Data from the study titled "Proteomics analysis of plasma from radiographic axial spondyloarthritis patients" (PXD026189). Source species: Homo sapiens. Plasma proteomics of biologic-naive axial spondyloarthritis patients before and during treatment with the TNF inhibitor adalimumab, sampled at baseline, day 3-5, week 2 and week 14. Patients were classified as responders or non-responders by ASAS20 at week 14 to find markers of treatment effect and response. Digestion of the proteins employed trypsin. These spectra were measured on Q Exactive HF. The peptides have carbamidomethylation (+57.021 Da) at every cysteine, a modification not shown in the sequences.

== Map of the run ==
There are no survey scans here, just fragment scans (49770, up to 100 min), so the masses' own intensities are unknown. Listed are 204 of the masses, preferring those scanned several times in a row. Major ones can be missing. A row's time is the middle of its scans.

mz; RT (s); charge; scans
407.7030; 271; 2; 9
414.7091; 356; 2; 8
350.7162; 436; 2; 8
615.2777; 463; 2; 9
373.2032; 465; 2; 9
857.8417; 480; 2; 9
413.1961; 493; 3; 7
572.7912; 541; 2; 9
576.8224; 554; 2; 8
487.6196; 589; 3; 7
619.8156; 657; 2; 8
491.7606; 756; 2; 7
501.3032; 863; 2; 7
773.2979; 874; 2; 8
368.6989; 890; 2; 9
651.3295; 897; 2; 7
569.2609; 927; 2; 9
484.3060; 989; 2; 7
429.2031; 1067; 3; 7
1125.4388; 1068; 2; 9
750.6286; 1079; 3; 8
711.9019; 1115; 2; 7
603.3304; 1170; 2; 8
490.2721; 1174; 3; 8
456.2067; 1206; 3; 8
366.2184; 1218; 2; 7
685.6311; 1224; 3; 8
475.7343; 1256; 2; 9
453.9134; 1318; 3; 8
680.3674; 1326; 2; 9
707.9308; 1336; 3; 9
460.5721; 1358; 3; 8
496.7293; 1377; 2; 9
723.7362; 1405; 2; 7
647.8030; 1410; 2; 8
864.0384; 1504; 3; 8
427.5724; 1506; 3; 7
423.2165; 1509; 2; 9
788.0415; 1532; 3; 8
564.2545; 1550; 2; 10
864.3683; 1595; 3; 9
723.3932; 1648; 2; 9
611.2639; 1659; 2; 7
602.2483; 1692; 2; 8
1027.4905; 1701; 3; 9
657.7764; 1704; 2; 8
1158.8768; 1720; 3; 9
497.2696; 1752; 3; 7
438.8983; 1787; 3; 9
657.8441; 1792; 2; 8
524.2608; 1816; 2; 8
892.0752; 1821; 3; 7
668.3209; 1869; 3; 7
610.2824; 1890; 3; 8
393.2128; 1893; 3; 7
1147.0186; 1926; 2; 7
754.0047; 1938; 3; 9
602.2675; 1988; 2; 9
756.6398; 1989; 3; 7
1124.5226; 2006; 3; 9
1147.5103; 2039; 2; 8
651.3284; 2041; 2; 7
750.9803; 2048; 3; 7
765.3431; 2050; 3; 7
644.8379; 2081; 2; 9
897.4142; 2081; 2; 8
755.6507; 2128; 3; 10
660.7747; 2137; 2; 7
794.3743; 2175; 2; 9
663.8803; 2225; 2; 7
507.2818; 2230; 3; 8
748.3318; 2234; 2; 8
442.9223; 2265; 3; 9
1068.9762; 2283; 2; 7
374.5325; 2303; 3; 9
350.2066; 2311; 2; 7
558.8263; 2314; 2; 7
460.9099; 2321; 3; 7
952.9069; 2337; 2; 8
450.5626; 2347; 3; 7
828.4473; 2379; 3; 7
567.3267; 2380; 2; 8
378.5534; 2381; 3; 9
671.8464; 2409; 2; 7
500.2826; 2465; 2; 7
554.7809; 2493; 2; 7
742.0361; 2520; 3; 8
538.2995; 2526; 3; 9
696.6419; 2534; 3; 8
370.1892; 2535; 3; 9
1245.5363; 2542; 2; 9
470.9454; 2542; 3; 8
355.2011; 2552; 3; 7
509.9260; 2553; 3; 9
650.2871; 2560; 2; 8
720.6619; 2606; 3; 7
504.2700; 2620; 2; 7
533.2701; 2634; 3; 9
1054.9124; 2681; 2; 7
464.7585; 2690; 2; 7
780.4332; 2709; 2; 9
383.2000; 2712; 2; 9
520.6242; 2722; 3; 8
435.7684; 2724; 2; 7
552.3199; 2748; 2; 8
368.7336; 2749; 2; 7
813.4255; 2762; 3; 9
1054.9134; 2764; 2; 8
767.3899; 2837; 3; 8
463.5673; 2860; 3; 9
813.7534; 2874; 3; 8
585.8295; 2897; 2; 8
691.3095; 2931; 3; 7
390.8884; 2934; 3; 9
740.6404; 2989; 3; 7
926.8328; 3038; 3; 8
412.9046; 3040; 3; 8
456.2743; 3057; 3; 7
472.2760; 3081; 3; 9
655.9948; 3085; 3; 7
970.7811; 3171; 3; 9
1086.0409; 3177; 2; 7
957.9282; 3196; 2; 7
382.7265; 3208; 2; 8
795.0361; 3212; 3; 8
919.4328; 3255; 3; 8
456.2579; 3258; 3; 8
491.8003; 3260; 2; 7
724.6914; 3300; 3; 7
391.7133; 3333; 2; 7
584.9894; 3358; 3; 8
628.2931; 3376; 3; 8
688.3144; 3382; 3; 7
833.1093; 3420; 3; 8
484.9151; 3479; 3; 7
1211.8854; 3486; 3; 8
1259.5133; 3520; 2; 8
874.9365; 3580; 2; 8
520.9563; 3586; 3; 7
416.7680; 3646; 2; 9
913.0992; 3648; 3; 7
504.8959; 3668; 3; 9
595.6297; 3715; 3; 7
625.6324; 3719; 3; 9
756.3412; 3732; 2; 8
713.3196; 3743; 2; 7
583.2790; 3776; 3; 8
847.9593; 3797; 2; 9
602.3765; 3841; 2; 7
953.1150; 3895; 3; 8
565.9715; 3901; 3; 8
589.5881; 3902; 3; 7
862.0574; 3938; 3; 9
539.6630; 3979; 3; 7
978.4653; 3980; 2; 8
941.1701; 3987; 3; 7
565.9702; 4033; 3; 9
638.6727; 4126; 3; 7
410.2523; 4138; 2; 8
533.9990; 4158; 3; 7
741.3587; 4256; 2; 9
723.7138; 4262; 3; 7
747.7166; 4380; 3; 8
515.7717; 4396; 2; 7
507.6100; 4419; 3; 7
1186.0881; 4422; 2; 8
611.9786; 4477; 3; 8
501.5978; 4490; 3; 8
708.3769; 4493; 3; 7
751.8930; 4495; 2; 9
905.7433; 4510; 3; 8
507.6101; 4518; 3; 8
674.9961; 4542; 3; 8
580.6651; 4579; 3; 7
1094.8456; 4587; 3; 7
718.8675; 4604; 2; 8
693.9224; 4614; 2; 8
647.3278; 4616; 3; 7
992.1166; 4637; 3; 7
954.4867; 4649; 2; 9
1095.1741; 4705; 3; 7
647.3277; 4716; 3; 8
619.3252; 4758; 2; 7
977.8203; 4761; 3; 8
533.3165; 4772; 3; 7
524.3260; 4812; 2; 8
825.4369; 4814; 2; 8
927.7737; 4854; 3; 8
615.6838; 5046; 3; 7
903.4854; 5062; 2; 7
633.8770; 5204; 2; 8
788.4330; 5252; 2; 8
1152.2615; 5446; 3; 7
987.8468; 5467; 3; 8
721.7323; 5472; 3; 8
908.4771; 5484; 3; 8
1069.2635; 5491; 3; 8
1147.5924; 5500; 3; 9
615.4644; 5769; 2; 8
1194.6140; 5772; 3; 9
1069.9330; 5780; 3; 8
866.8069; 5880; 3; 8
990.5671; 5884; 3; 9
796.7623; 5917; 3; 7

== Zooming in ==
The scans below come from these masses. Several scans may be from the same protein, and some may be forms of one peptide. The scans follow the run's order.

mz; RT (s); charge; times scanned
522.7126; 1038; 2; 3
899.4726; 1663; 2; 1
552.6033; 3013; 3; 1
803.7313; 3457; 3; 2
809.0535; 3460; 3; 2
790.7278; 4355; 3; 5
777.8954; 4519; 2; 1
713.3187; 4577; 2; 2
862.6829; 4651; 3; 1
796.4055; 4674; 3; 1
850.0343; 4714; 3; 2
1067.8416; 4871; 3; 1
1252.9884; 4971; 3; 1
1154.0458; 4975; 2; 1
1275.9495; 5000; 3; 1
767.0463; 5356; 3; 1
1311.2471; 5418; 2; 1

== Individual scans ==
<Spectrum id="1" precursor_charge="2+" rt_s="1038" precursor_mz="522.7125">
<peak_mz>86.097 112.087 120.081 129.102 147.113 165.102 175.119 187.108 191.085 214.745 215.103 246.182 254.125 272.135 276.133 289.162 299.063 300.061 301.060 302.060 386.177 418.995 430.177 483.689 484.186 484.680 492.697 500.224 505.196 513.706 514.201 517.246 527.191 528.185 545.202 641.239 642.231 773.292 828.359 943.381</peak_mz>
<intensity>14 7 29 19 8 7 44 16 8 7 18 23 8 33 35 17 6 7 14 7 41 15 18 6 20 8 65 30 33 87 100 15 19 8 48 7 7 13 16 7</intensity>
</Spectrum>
Possible identities: {"FQVDNNNR + a calcium ion in place of two protons (+37.947 Da) (site open)": 0.90}
Source protein: Alpha-2-macroglobulin (A2M, P01023)
Ion assignments: 112.087 -> imm R-NH3 | 120.081 -> imm F | 175.119 -> y1 | 272.135 -> y2-NH3 | 276.133 -> b2 | 289.162 -> y2 | 386.177 -> y3-NH3 | 500.224 -> y4-NH3 | 513.706 -> precursor-H2O 2+ | 514.201 -> precursor-NH3 2+ | 517.246 -> y4 | 528.185 -> b4 | 642.231 -> b5

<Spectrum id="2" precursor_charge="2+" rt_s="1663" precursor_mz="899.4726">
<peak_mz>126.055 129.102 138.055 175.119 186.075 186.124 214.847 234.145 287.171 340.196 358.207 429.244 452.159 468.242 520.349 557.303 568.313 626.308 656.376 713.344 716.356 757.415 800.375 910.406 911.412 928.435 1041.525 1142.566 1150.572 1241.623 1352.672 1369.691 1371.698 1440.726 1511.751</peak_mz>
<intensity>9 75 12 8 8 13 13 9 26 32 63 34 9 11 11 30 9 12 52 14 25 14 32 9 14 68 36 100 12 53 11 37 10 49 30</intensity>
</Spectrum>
Possible identities: {"TGKAAQVTIQSSGTFSSK": 0.99}
Source protein: Alpha-2-macroglobulin (A2M, P01023)
Ion assignments: 129.102 -> y1-H2O | 186.124 -> internal GK | 234.145 -> y2 | 287.171 -> b3 | 340.196 -> b4-H2O | 358.207 -> b4 | 429.244 -> b5 | 468.242 -> y4 | 557.303 -> b6 | 626.308 -> y6 | 656.376 -> b7 | 713.344 -> y7 | 757.415 -> b8 | 800.375 -> y8 | 911.412 -> y9-NH3 | 928.435 -> y9 | 1041.525 -> y10 | 1142.566 -> y11 | 1241.623 -> y12 | 1352.672 -> y13-NH3 | 1369.691 -> y13 | 1440.726 -> y14 | 1511.751 -> y15

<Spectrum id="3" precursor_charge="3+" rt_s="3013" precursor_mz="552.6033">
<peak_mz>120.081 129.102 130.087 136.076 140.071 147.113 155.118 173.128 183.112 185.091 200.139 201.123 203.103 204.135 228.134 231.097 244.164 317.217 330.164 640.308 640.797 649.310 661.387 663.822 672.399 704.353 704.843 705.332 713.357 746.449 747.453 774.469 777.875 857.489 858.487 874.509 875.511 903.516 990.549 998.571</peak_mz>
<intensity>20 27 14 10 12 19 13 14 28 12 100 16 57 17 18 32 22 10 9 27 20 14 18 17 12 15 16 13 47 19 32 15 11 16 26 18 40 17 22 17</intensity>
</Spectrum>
Possible identities: {"TEVSSNHVLIYLDK + a calcium ion in place of two protons (+37.947 Da) (site open)": 0.40, "something unlisted": 0.60}
Source protein: Alpha-2-macroglobulin (A2M, P01023), if the peptide is right
Ion assignments: 129.102 -> y1-H2O | 130.087 -> y1-NH3 | 136.076 -> imm Y | 147.113 -> y1 | 203.103 -> a2 | 231.097 -> b2 | 330.164 -> b3 | 663.822 -> y11 2+ | 704.353 -> y12-H2O 2+ | 704.843 -> y12-NH3 2+ | 713.357 -> y12 2+ | 777.875 -> y13 2+

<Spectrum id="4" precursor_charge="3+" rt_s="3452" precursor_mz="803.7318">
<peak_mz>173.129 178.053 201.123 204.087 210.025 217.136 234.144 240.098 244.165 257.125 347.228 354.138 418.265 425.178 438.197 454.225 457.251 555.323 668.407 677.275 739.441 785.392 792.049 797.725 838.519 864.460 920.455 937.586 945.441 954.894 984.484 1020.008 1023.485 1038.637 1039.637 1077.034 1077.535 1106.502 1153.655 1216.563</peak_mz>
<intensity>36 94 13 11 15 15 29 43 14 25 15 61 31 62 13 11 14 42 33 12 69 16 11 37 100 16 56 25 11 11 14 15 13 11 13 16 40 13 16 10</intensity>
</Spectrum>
Possible identities: {"QQNAQGGFSSTQDTVVALHALSK plus a sodium ion in place of a proton (+21.982 Da), site not determined": 0.90}
Source protein: Alpha-2-macroglobulin (A2M, P01023)
Ion assignments: 201.123 -> y4-NH3 2+ | 234.144 -> y2 | 240.098 -> b2-NH3 | 257.125 -> b2 | 347.228 -> y3 | 354.138 -> b3-NH3 | 418.265 -> y4 | 425.178 -> b4-NH3 | 555.323 -> y5 | 668.407 -> y6 | 739.441 -> y7 | 797.725 -> precursor-H2O 3+ | 838.519 -> y8 | 920.455 -> y18 2+ | 937.586 -> y9 | 984.484 -> y19 2+ | 1020.008 -> y20 2+ | 1023.485 -> b20-NH3 2+ | 1038.637 -> y10 | 1039.637 -> y10 13C | 1077.034 -> y21 2+ | 1077.535 -> y21 2+ 13C | 1106.502 -> b11

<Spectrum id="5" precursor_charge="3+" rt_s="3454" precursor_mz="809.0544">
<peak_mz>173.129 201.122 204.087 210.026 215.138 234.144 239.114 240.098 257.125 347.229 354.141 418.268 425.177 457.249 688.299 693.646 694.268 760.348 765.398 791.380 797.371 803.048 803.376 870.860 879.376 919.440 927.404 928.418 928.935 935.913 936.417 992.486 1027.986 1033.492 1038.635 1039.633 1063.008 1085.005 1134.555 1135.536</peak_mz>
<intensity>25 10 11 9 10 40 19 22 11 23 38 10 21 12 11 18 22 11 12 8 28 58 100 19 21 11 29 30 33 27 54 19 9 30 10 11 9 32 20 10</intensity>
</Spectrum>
Possible identities: {"QQNAQGGFSSTQDTVVALHALSK and a potassium ion in place of a proton (+37.956 Da), position not fixed by the fragments": 0.40, "something unlisted": 0.60}
Source protein: Alpha-2-macroglobulin (A2M, P01023), if the peptide is right
Ion assignments: 201.122 -> y4-NH3 2+ | 234.144 -> y2 | 239.114 -> b2-H2O | 240.098 -> b2-NH3 | 257.125 -> b2 | 347.229 -> y3 | 354.141 -> b3-NH3 | 418.268 -> y4 | 425.177 -> b4-NH3 | 803.048 -> precursor-H2O 3+ | 803.376 -> precursor-NH3 3+ | 919.440 -> y18-H2O 2+ | 992.486 -> y19 2+ | 1027.986 -> y20 2+ | 1038.635 -> y10 | 1039.633 -> y10 13C | 1085.005 -> y21 2+

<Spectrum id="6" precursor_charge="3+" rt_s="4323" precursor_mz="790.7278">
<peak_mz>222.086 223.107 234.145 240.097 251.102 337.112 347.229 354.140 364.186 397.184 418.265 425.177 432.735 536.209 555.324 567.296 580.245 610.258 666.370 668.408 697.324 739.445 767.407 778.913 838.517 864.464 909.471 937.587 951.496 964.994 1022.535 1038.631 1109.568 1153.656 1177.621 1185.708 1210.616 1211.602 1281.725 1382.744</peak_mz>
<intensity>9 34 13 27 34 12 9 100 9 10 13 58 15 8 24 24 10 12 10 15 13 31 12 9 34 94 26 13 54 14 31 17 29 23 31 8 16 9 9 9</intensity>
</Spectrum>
Relative to scan 4, the neutral mass is about 39.01 Da lighter. Recurring here: that scan's y3, y4, y5, y6, y7, y8, y9 and y10.
Possible identities: {"[Gln->pyro-Glu]-QQNAQGGFSSTQDTVVALHALSK": 0.99}
Source protein: Alpha-2-macroglobulin (A2M, P01023)
Ion assignments: 222.086 -> b2-H2O | 234.145 -> y2 | 240.097 -> b2 | 337.112 -> b3-NH3 | 347.229 -> y3 | 354.140 -> b3 | 397.184 -> a4 | 418.265 -> y4 | 425.177 -> b4 | 536.209 -> b5-NH3 | 555.324 -> y5 | 610.258 -> b6 | 668.408 -> y6 | 739.445 -> y7 | 778.913 -> y15 2+ | 838.517 -> y8 | 909.471 -> y18 2+ | 937.587 -> y9 | 964.994 -> y19-NH3 2+ | 1038.631 -> y10 | 1153.656 -> y11 | 1281.725 -> y12
Likely interfering peptide: SYLSM[Oxidation]VGSCCTSASPTVCFLK (3+), giving 251.102 -> b2 | 364.186 -> b3 | 567.296 -> y4 | 697.324 -> b6 | 767.407 -> y6 | 864.464 -> y7 | 951.496 -> y8 | 1022.535 -> y9 | 1109.568 -> y10 | 1210.616 -> y11

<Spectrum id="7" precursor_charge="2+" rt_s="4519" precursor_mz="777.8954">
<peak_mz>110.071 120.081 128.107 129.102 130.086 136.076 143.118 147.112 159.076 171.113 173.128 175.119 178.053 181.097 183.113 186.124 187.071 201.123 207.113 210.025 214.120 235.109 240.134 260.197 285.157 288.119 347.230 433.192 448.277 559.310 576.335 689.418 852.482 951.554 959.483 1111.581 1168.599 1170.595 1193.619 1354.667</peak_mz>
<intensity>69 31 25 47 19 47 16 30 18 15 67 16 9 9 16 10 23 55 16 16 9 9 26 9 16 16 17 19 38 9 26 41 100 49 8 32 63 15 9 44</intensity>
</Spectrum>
Possible identities: {"VTGEGCVYLQTSLK": 0.99}
Source protein: Alpha-2-macroglobulin (A2M, P01023)
Ion assignments: 129.102 -> y1-H2O | 130.086 -> y1-NH3 | 136.076 -> imm Y | 147.112 -> y1 | 159.076 -> internal TG | 173.128 -> a2 | 183.113 -> b2-H2O | 187.071 -> internal GE | 201.123 -> b2 | 240.134 -> b3-H2O | 260.197 -> y2 | 288.119 -> internal TGE | 347.230 -> y3 | 448.277 -> y4 | 559.310 -> y5-NH3 | 576.335 -> y5 | 689.418 -> y6 | 852.482 -> y7 | 951.554 -> y8 | 1111.581 -> y9 | 1168.599 -> y10 | 1354.667 -> y12

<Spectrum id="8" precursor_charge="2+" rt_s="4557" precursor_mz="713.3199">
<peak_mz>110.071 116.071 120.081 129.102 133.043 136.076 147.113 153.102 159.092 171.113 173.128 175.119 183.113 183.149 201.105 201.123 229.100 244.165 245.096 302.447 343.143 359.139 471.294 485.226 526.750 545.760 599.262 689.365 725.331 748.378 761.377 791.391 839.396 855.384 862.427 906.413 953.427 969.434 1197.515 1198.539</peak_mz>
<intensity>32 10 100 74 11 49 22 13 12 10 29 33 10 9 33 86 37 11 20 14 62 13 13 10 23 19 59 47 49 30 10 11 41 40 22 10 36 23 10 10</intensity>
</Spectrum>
Possible identities: {"DIPMNPM[Oxidation]CIYR": 0.25, "DIPM[Oxidation]NPMCIYR": 0.15, "something unlisted": 0.60}
The fragments leave the site open.
Source protein: Antithrombin-III (SERPINC1, P01008), if the peptide is right
Ion assignments (best match): 133.043 -> imm C(cam) | 136.076 -> imm Y | 175.119 -> y1 | 201.123 -> a2 | 343.143 -> internal PMN | 359.139 -> internal NPM[Oxidation] | 485.226 -> y7 2+ | 599.262 -> y9 2+ | 791.391 -> y6-CH4SO | 855.384 -> y6 | 969.434 -> y7 | 1197.515 -> y9

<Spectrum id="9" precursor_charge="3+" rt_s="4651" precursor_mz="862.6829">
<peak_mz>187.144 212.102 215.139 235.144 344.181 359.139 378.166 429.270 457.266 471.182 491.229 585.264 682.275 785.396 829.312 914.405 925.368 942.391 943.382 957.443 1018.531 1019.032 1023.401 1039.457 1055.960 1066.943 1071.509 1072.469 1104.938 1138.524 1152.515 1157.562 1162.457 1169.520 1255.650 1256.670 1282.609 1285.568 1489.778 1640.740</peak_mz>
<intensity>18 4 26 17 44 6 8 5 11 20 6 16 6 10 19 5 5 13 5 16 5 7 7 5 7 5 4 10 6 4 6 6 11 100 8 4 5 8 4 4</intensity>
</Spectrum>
Possible identities: {"VYDYYETDEFAIAEYNAPCSK plus a calcium ion in place of two protons (+37.947 Da), site not determined": 0.40, "something unlisted": 0.60}
Source protein: Alpha-2-macroglobulin (A2M, P01023), if the peptide is right
Ion assignments: 235.144 -> a2 | 378.166 -> b3 | 491.229 -> y4 | 1023.401 -> y17 2+ | 1039.457 -> y9 | 1104.938 -> y18 2+ | 1162.457 -> y19 2+

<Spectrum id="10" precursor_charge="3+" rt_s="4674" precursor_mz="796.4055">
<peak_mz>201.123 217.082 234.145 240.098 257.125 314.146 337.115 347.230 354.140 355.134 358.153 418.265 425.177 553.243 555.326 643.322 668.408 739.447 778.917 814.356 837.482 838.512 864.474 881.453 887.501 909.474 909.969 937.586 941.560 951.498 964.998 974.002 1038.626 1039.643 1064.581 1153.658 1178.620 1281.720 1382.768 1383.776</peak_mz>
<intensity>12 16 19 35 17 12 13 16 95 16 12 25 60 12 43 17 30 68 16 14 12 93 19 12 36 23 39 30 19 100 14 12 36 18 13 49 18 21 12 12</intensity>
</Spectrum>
Compared with scan 6, this peptide measures about 17.03 Da heavier. Shared peaks include that scan's y7, y8, y9, y10, y11, y12, y15 2+ and y18 2+. Moved by the same mass: that scan's b2 to 257.125.
Possible identities: {"QQNAQGGFSSTQDTVVALHALSK": 0.99}
Source protein: Alpha-2-macroglobulin (A2M, P01023)
Ion assignments: 201.123 -> y4-NH3 2+ | 217.082 -> internal DT | 234.145 -> y2 | 240.098 -> b2-NH3 | 257.125 -> b2 | 314.146 -> internal QNA | 347.230 -> y3 | 354.140 -> b3-NH3 | 418.265 -> y4 | 425.177 -> b4-NH3 | 553.243 -> b5-NH3 | 555.326 -> y5 | 668.408 -> y6 | 739.447 -> y7 | 778.917 -> y15 2+ | 814.356 -> b8-NH3 | 838.512 -> y8 | 909.474 -> y18 2+ | 909.969 -> y18 2+ 13C | 937.586 -> y9 | 964.998 -> y19-NH3 2+ | 1038.626 -> y10 | 1153.658 -> y11 | 1281.720 -> y12 | 1382.768 -> y13 | 1383.776 -> y13 13C

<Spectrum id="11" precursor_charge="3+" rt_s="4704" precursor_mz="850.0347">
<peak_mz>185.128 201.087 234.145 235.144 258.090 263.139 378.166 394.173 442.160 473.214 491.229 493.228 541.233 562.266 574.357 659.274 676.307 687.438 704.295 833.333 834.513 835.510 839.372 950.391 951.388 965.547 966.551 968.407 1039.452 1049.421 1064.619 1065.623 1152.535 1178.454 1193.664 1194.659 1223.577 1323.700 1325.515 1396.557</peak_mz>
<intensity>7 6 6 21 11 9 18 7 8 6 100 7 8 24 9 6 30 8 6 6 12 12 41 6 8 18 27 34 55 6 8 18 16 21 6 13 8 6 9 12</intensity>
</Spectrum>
Possible identities: {"VYDYYETDEFAIAEYNAPCSK": 0.99}
Source protein: Alpha-2-macroglobulin (A2M, P01023)
Ion assignments: 185.128 -> internal AI | 201.087 -> internal AE | 234.145 -> y2 | 235.144 -> a2 | 258.090 -> internal PC | 263.139 -> b2 | 378.166 -> b3 | 394.173 -> y3 | 442.160 -> internal YDY | 473.214 -> y4-H2O | 491.229 -> y4 | 541.233 -> b4 | 562.266 -> y5 | 676.307 -> y6 | 704.295 -> b5 | 833.333 -> b6 | 839.372 -> y7 | 951.388 -> y8-NH3 | 968.407 -> y8 | 1039.452 -> y9 | 1049.421 -> b8 | 1152.535 -> y10 | 1178.454 -> b9 | 1223.577 -> y11 | 1325.515 -> b10 | 1396.557 -> b11

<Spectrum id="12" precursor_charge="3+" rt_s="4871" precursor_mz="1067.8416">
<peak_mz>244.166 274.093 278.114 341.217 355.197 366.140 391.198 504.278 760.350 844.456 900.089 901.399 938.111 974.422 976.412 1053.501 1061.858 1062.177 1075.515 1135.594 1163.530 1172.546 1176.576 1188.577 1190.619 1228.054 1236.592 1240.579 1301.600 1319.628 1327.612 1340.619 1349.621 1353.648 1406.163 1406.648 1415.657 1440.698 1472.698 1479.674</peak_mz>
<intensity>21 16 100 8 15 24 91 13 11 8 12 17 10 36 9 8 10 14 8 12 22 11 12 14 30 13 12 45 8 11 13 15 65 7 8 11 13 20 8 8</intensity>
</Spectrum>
Possible identities: {"YNILPEKEEFPFALGVQTLPQTCDEPK and a calcium ion in place of two protons (+37.947 Da), position not fixed by the fragments": 0.40, "something unlisted": 0.60}
Source protein: Alpha-2-macroglobulin (A2M, P01023), if the peptide is right
Ion assignments: 244.166 -> y2 | 278.114 -> b2 | 341.217 -> internal NIL | 355.197 -> y3-H2O | 391.198 -> b3 | 504.278 -> b4 | 974.422 -> y8 | 1061.858 -> precursor-H2O 3+ | 1062.177 -> precursor-NH3 3+ | 1163.530 -> y20-H2O 2+ | 1172.546 -> y20 2+ | 1188.577 -> y10 | 1228.054 -> y21-NH3 2+ | 1236.592 -> y21 2+ | 1340.619 -> y23-H2O 2+ | 1349.621 -> y23 2+ | 1406.163 -> y24 2+ | 1406.648 -> b24-NH3 2+ | 1415.657 -> y12 | 1472.698 -> y13 | 1479.674 -> b25 2+

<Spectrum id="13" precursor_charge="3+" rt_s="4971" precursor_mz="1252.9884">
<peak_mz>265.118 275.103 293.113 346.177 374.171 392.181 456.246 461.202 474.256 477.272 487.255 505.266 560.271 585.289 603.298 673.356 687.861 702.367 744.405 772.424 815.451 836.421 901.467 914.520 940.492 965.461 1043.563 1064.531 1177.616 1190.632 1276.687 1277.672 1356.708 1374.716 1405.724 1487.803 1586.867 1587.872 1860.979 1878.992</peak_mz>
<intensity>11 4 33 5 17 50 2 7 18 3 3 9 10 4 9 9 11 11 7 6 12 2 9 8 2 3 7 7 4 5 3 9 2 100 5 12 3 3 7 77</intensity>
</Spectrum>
Possible identities: {"SLPPADISDIIHSTEKGDWNKLGILDMFLGCIAK as its M+2 isotope": 0.20, "SLPPADISDIIHSTEKGDWN[Deamidated]KLGILDMFLGCIAK as its M+1 isotope": 0.10, "something unlisted": 0.70}
Deamidation and a 13C precursor both add about 1 Da.
Source protein: E3 ubiquitin-protein ligase MYCBP2 (MYCBP2, O75592), if the peptide is right
Ion assignments (best match): 1860.979 -> y16-H2O | 1878.992 -> y16

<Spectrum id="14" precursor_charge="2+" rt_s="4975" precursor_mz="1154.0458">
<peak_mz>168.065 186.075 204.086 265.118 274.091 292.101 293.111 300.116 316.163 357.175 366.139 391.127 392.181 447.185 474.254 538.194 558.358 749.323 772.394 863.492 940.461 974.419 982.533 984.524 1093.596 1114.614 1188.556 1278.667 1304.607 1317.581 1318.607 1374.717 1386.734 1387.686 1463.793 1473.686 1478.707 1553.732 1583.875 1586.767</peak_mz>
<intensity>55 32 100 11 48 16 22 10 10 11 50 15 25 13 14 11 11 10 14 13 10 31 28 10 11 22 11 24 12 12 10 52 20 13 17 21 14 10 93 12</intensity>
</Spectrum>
Possible identities: {"EEFPFALGVQ[Deamidated]TLPQTCDEPK": 0.70, "something unlisted": 0.30}
Source protein: Alpha-2-macroglobulin (A2M, P01023), if the peptide is right
Ion assignments: 749.323 -> y6 | 974.419 -> y8 | 1188.556 -> y10 | 1317.581 -> y11 | 1473.686 -> y13 | 1586.767 -> y14

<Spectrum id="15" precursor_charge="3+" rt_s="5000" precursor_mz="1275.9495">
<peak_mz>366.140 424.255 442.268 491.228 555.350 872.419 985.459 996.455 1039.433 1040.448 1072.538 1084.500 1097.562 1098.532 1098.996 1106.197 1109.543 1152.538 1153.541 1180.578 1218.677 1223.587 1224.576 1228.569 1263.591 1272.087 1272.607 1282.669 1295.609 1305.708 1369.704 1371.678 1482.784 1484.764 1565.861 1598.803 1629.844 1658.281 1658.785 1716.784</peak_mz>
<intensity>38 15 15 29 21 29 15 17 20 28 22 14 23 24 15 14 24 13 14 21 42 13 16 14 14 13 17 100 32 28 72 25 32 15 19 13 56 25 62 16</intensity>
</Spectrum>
Possible identities: {"FATTFYQHLADSKN[Deamidated]DNDNIFLSPLSISTAFAM[Oxidation]TK": 0.35, "FATTFYQHLADSKNDN[Deamidated]DNIFLSPLSISTAFAM[Oxidation]TK": 0.35, "FATTFYQHLADSKNDNDN[Deamidated]IFLSPLSISTAFAM[Oxidation]TK": 0.10, "something unlisted": 0.20}
The fragments leave the site open.
Source protein: Antithrombin-III (SERPINC1, P01008), if the peptide is right
Ion assignments (best match): 872.419 -> y8 | 996.455 -> b8 | 1072.538 -> y10 | 1098.996 -> b19 2+ | 1109.543 -> b9 | 1180.578 -> b10 | 1218.677 -> y12-CH4SO | 1263.591 -> b22-H2O 2+ | 1282.669 -> y12 | 1295.609 -> b11 | 1305.708 -> y13-CH4SO | 1369.704 -> y13 | 1482.784 -> y14 | 1565.861 -> y15-CH4SO | 1629.844 -> y15

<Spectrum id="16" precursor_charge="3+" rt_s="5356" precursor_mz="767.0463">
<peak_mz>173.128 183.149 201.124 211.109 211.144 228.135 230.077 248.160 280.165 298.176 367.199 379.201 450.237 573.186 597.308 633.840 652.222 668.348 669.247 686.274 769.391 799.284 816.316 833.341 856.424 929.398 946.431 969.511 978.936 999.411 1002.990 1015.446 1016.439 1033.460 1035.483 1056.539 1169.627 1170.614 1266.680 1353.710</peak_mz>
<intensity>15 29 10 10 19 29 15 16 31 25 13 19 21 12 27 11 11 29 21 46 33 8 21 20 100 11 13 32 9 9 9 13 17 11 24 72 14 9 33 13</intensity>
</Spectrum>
Possible identities: {"NDNDNIFLSPLSISTAFAMTK": 0.99}
Source protein: Antithrombin-III (SERPINC1, P01008)
Ion assignments: 173.128 -> internal LS-CO | 183.149 -> internal PL-CO | 201.124 -> internal LS | 211.144 -> internal PL | 228.135 -> internal NI | 230.077 -> b2 | 248.160 -> y2 | 280.165 -> internal LSP-H2O | 298.176 -> internal LSP | 379.201 -> y3 | 450.237 -> y4 | 573.186 -> b5 | 597.308 -> y5 | 633.840 -> y12 2+ | 668.348 -> y6 | 669.247 -> b6-NH3 | 686.274 -> b6 | 769.391 -> y7 | 816.316 -> b7-NH3 | 833.341 -> b7 | 856.424 -> y8 | 929.398 -> b8-NH3 | 946.431 -> b8 | 969.511 -> y9 | 1015.446 -> b9-H2O | 1016.439 -> b9-NH3 | 1033.460 -> b9 | 1056.539 -> y10 | 1169.627 -> y11 | 1266.680 -> y12 | 1353.710 -> y13

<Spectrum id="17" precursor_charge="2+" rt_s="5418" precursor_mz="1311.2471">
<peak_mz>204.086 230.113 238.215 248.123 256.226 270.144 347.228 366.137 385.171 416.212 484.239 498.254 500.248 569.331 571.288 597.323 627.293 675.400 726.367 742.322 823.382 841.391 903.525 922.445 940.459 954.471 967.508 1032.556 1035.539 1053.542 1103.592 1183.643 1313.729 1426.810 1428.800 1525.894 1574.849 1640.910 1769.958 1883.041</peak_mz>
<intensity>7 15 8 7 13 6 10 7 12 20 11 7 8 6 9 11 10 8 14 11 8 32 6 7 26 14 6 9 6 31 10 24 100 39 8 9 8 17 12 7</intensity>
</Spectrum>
Possible identities: {"ANRPFLVFIREVPLNTIIFM[Oxidation]GR as its M+2 isotope": 0.55, "LAFILSRATPRPALGPLSYREHR": 0.05, "something unlisted": 0.40}
The evidence is split between these peptides.
Source protein: Antithrombin-III (SERPINC1, P01008), if the peptide is right
Ion assignments (best match): 967.508 -> y8

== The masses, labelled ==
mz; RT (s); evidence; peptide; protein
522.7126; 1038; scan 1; FQVDNNNR, carrying a calcium ion in place of two protons (+37.947 Da) at an undetermined site; A2M
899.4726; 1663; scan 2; TGKAAQVTIQSSGTFSSK; A2M
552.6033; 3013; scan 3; TEVSSNHVLIYLDK plus a calcium ion in place of two protons (+37.947 Da), site not determined (only a guess); A2M, if the peptide is right
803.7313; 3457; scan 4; QQNAQGGFSSTQDTVVALHALSK + a sodium ion in place of a proton (+21.982 Da) (site open); A2M
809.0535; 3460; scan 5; QQNAQGGFSSTQDTVVALHALSK plus a potassium ion in place of a proton (+37.956 Da), site not determined (only a guess); A2M, if the peptide is right
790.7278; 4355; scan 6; [Gln->pyro-Glu]-QQNAQGGFSSTQDTVVALHALSK; A2M
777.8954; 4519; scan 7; VTGEGCVYLQTSLK; A2M
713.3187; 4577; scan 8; DIPMNPM[Oxidation]CIYR (only a guess); SERPINC1, if the peptide is right
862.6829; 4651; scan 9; VYDYYETDEFAIAEYNAPCSK and a calcium ion in place of two protons (+37.947 Da), position not fixed by the fragments (only a guess); A2M, if the peptide is right
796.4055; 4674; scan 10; QQNAQGGFSSTQDTVVALHALSK; A2M
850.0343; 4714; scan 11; VYDYYETDEFAIAEYNAPCSK; A2M
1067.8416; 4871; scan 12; YNILPEKEEFPFALGVQTLPQTCDEPK with a calcium ion in place of two protons (+37.947 Da) (unlocalised) (only a guess); A2M, if the peptide is right
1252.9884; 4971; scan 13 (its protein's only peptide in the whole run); SLPPADISDIIHSTEKGDWNKLGILDMFLGCIAK as its M+2 isotope (only a guess); MYCBP2, if the peptide is right (rests on one peptide)
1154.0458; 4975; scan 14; EEFPFALGVQ[Deamidated]TLPQTCDEPK (uncertain); A2M, if the peptide is right
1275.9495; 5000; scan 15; FATTFYQHLADSKN[Deamidated]DNDNIFLSPLSISTAFAM[Oxidation]TK (only a guess); SERPINC1, if the peptide is right
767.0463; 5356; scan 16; NDNDNIFLSPLSISTAFAMTK; SERPINC1
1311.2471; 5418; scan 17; ANRPFLVFIREVPLNTIIFM[Oxidation]GR as its M+2 isotope (uncertain); SERPINC1, if the peptide is right

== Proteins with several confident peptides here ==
- Scans 1, 2, 4, 6, 7, 10 and 11: 5 peptides of Alpha-2-macroglobulin (A2M, P01023). These scans cover residues 1241-1263, 1272-1297, 1316-1329 and 1449-1469 of its 1474 residues. Scans 3, 5, 9, 12 and 14 may belong here too.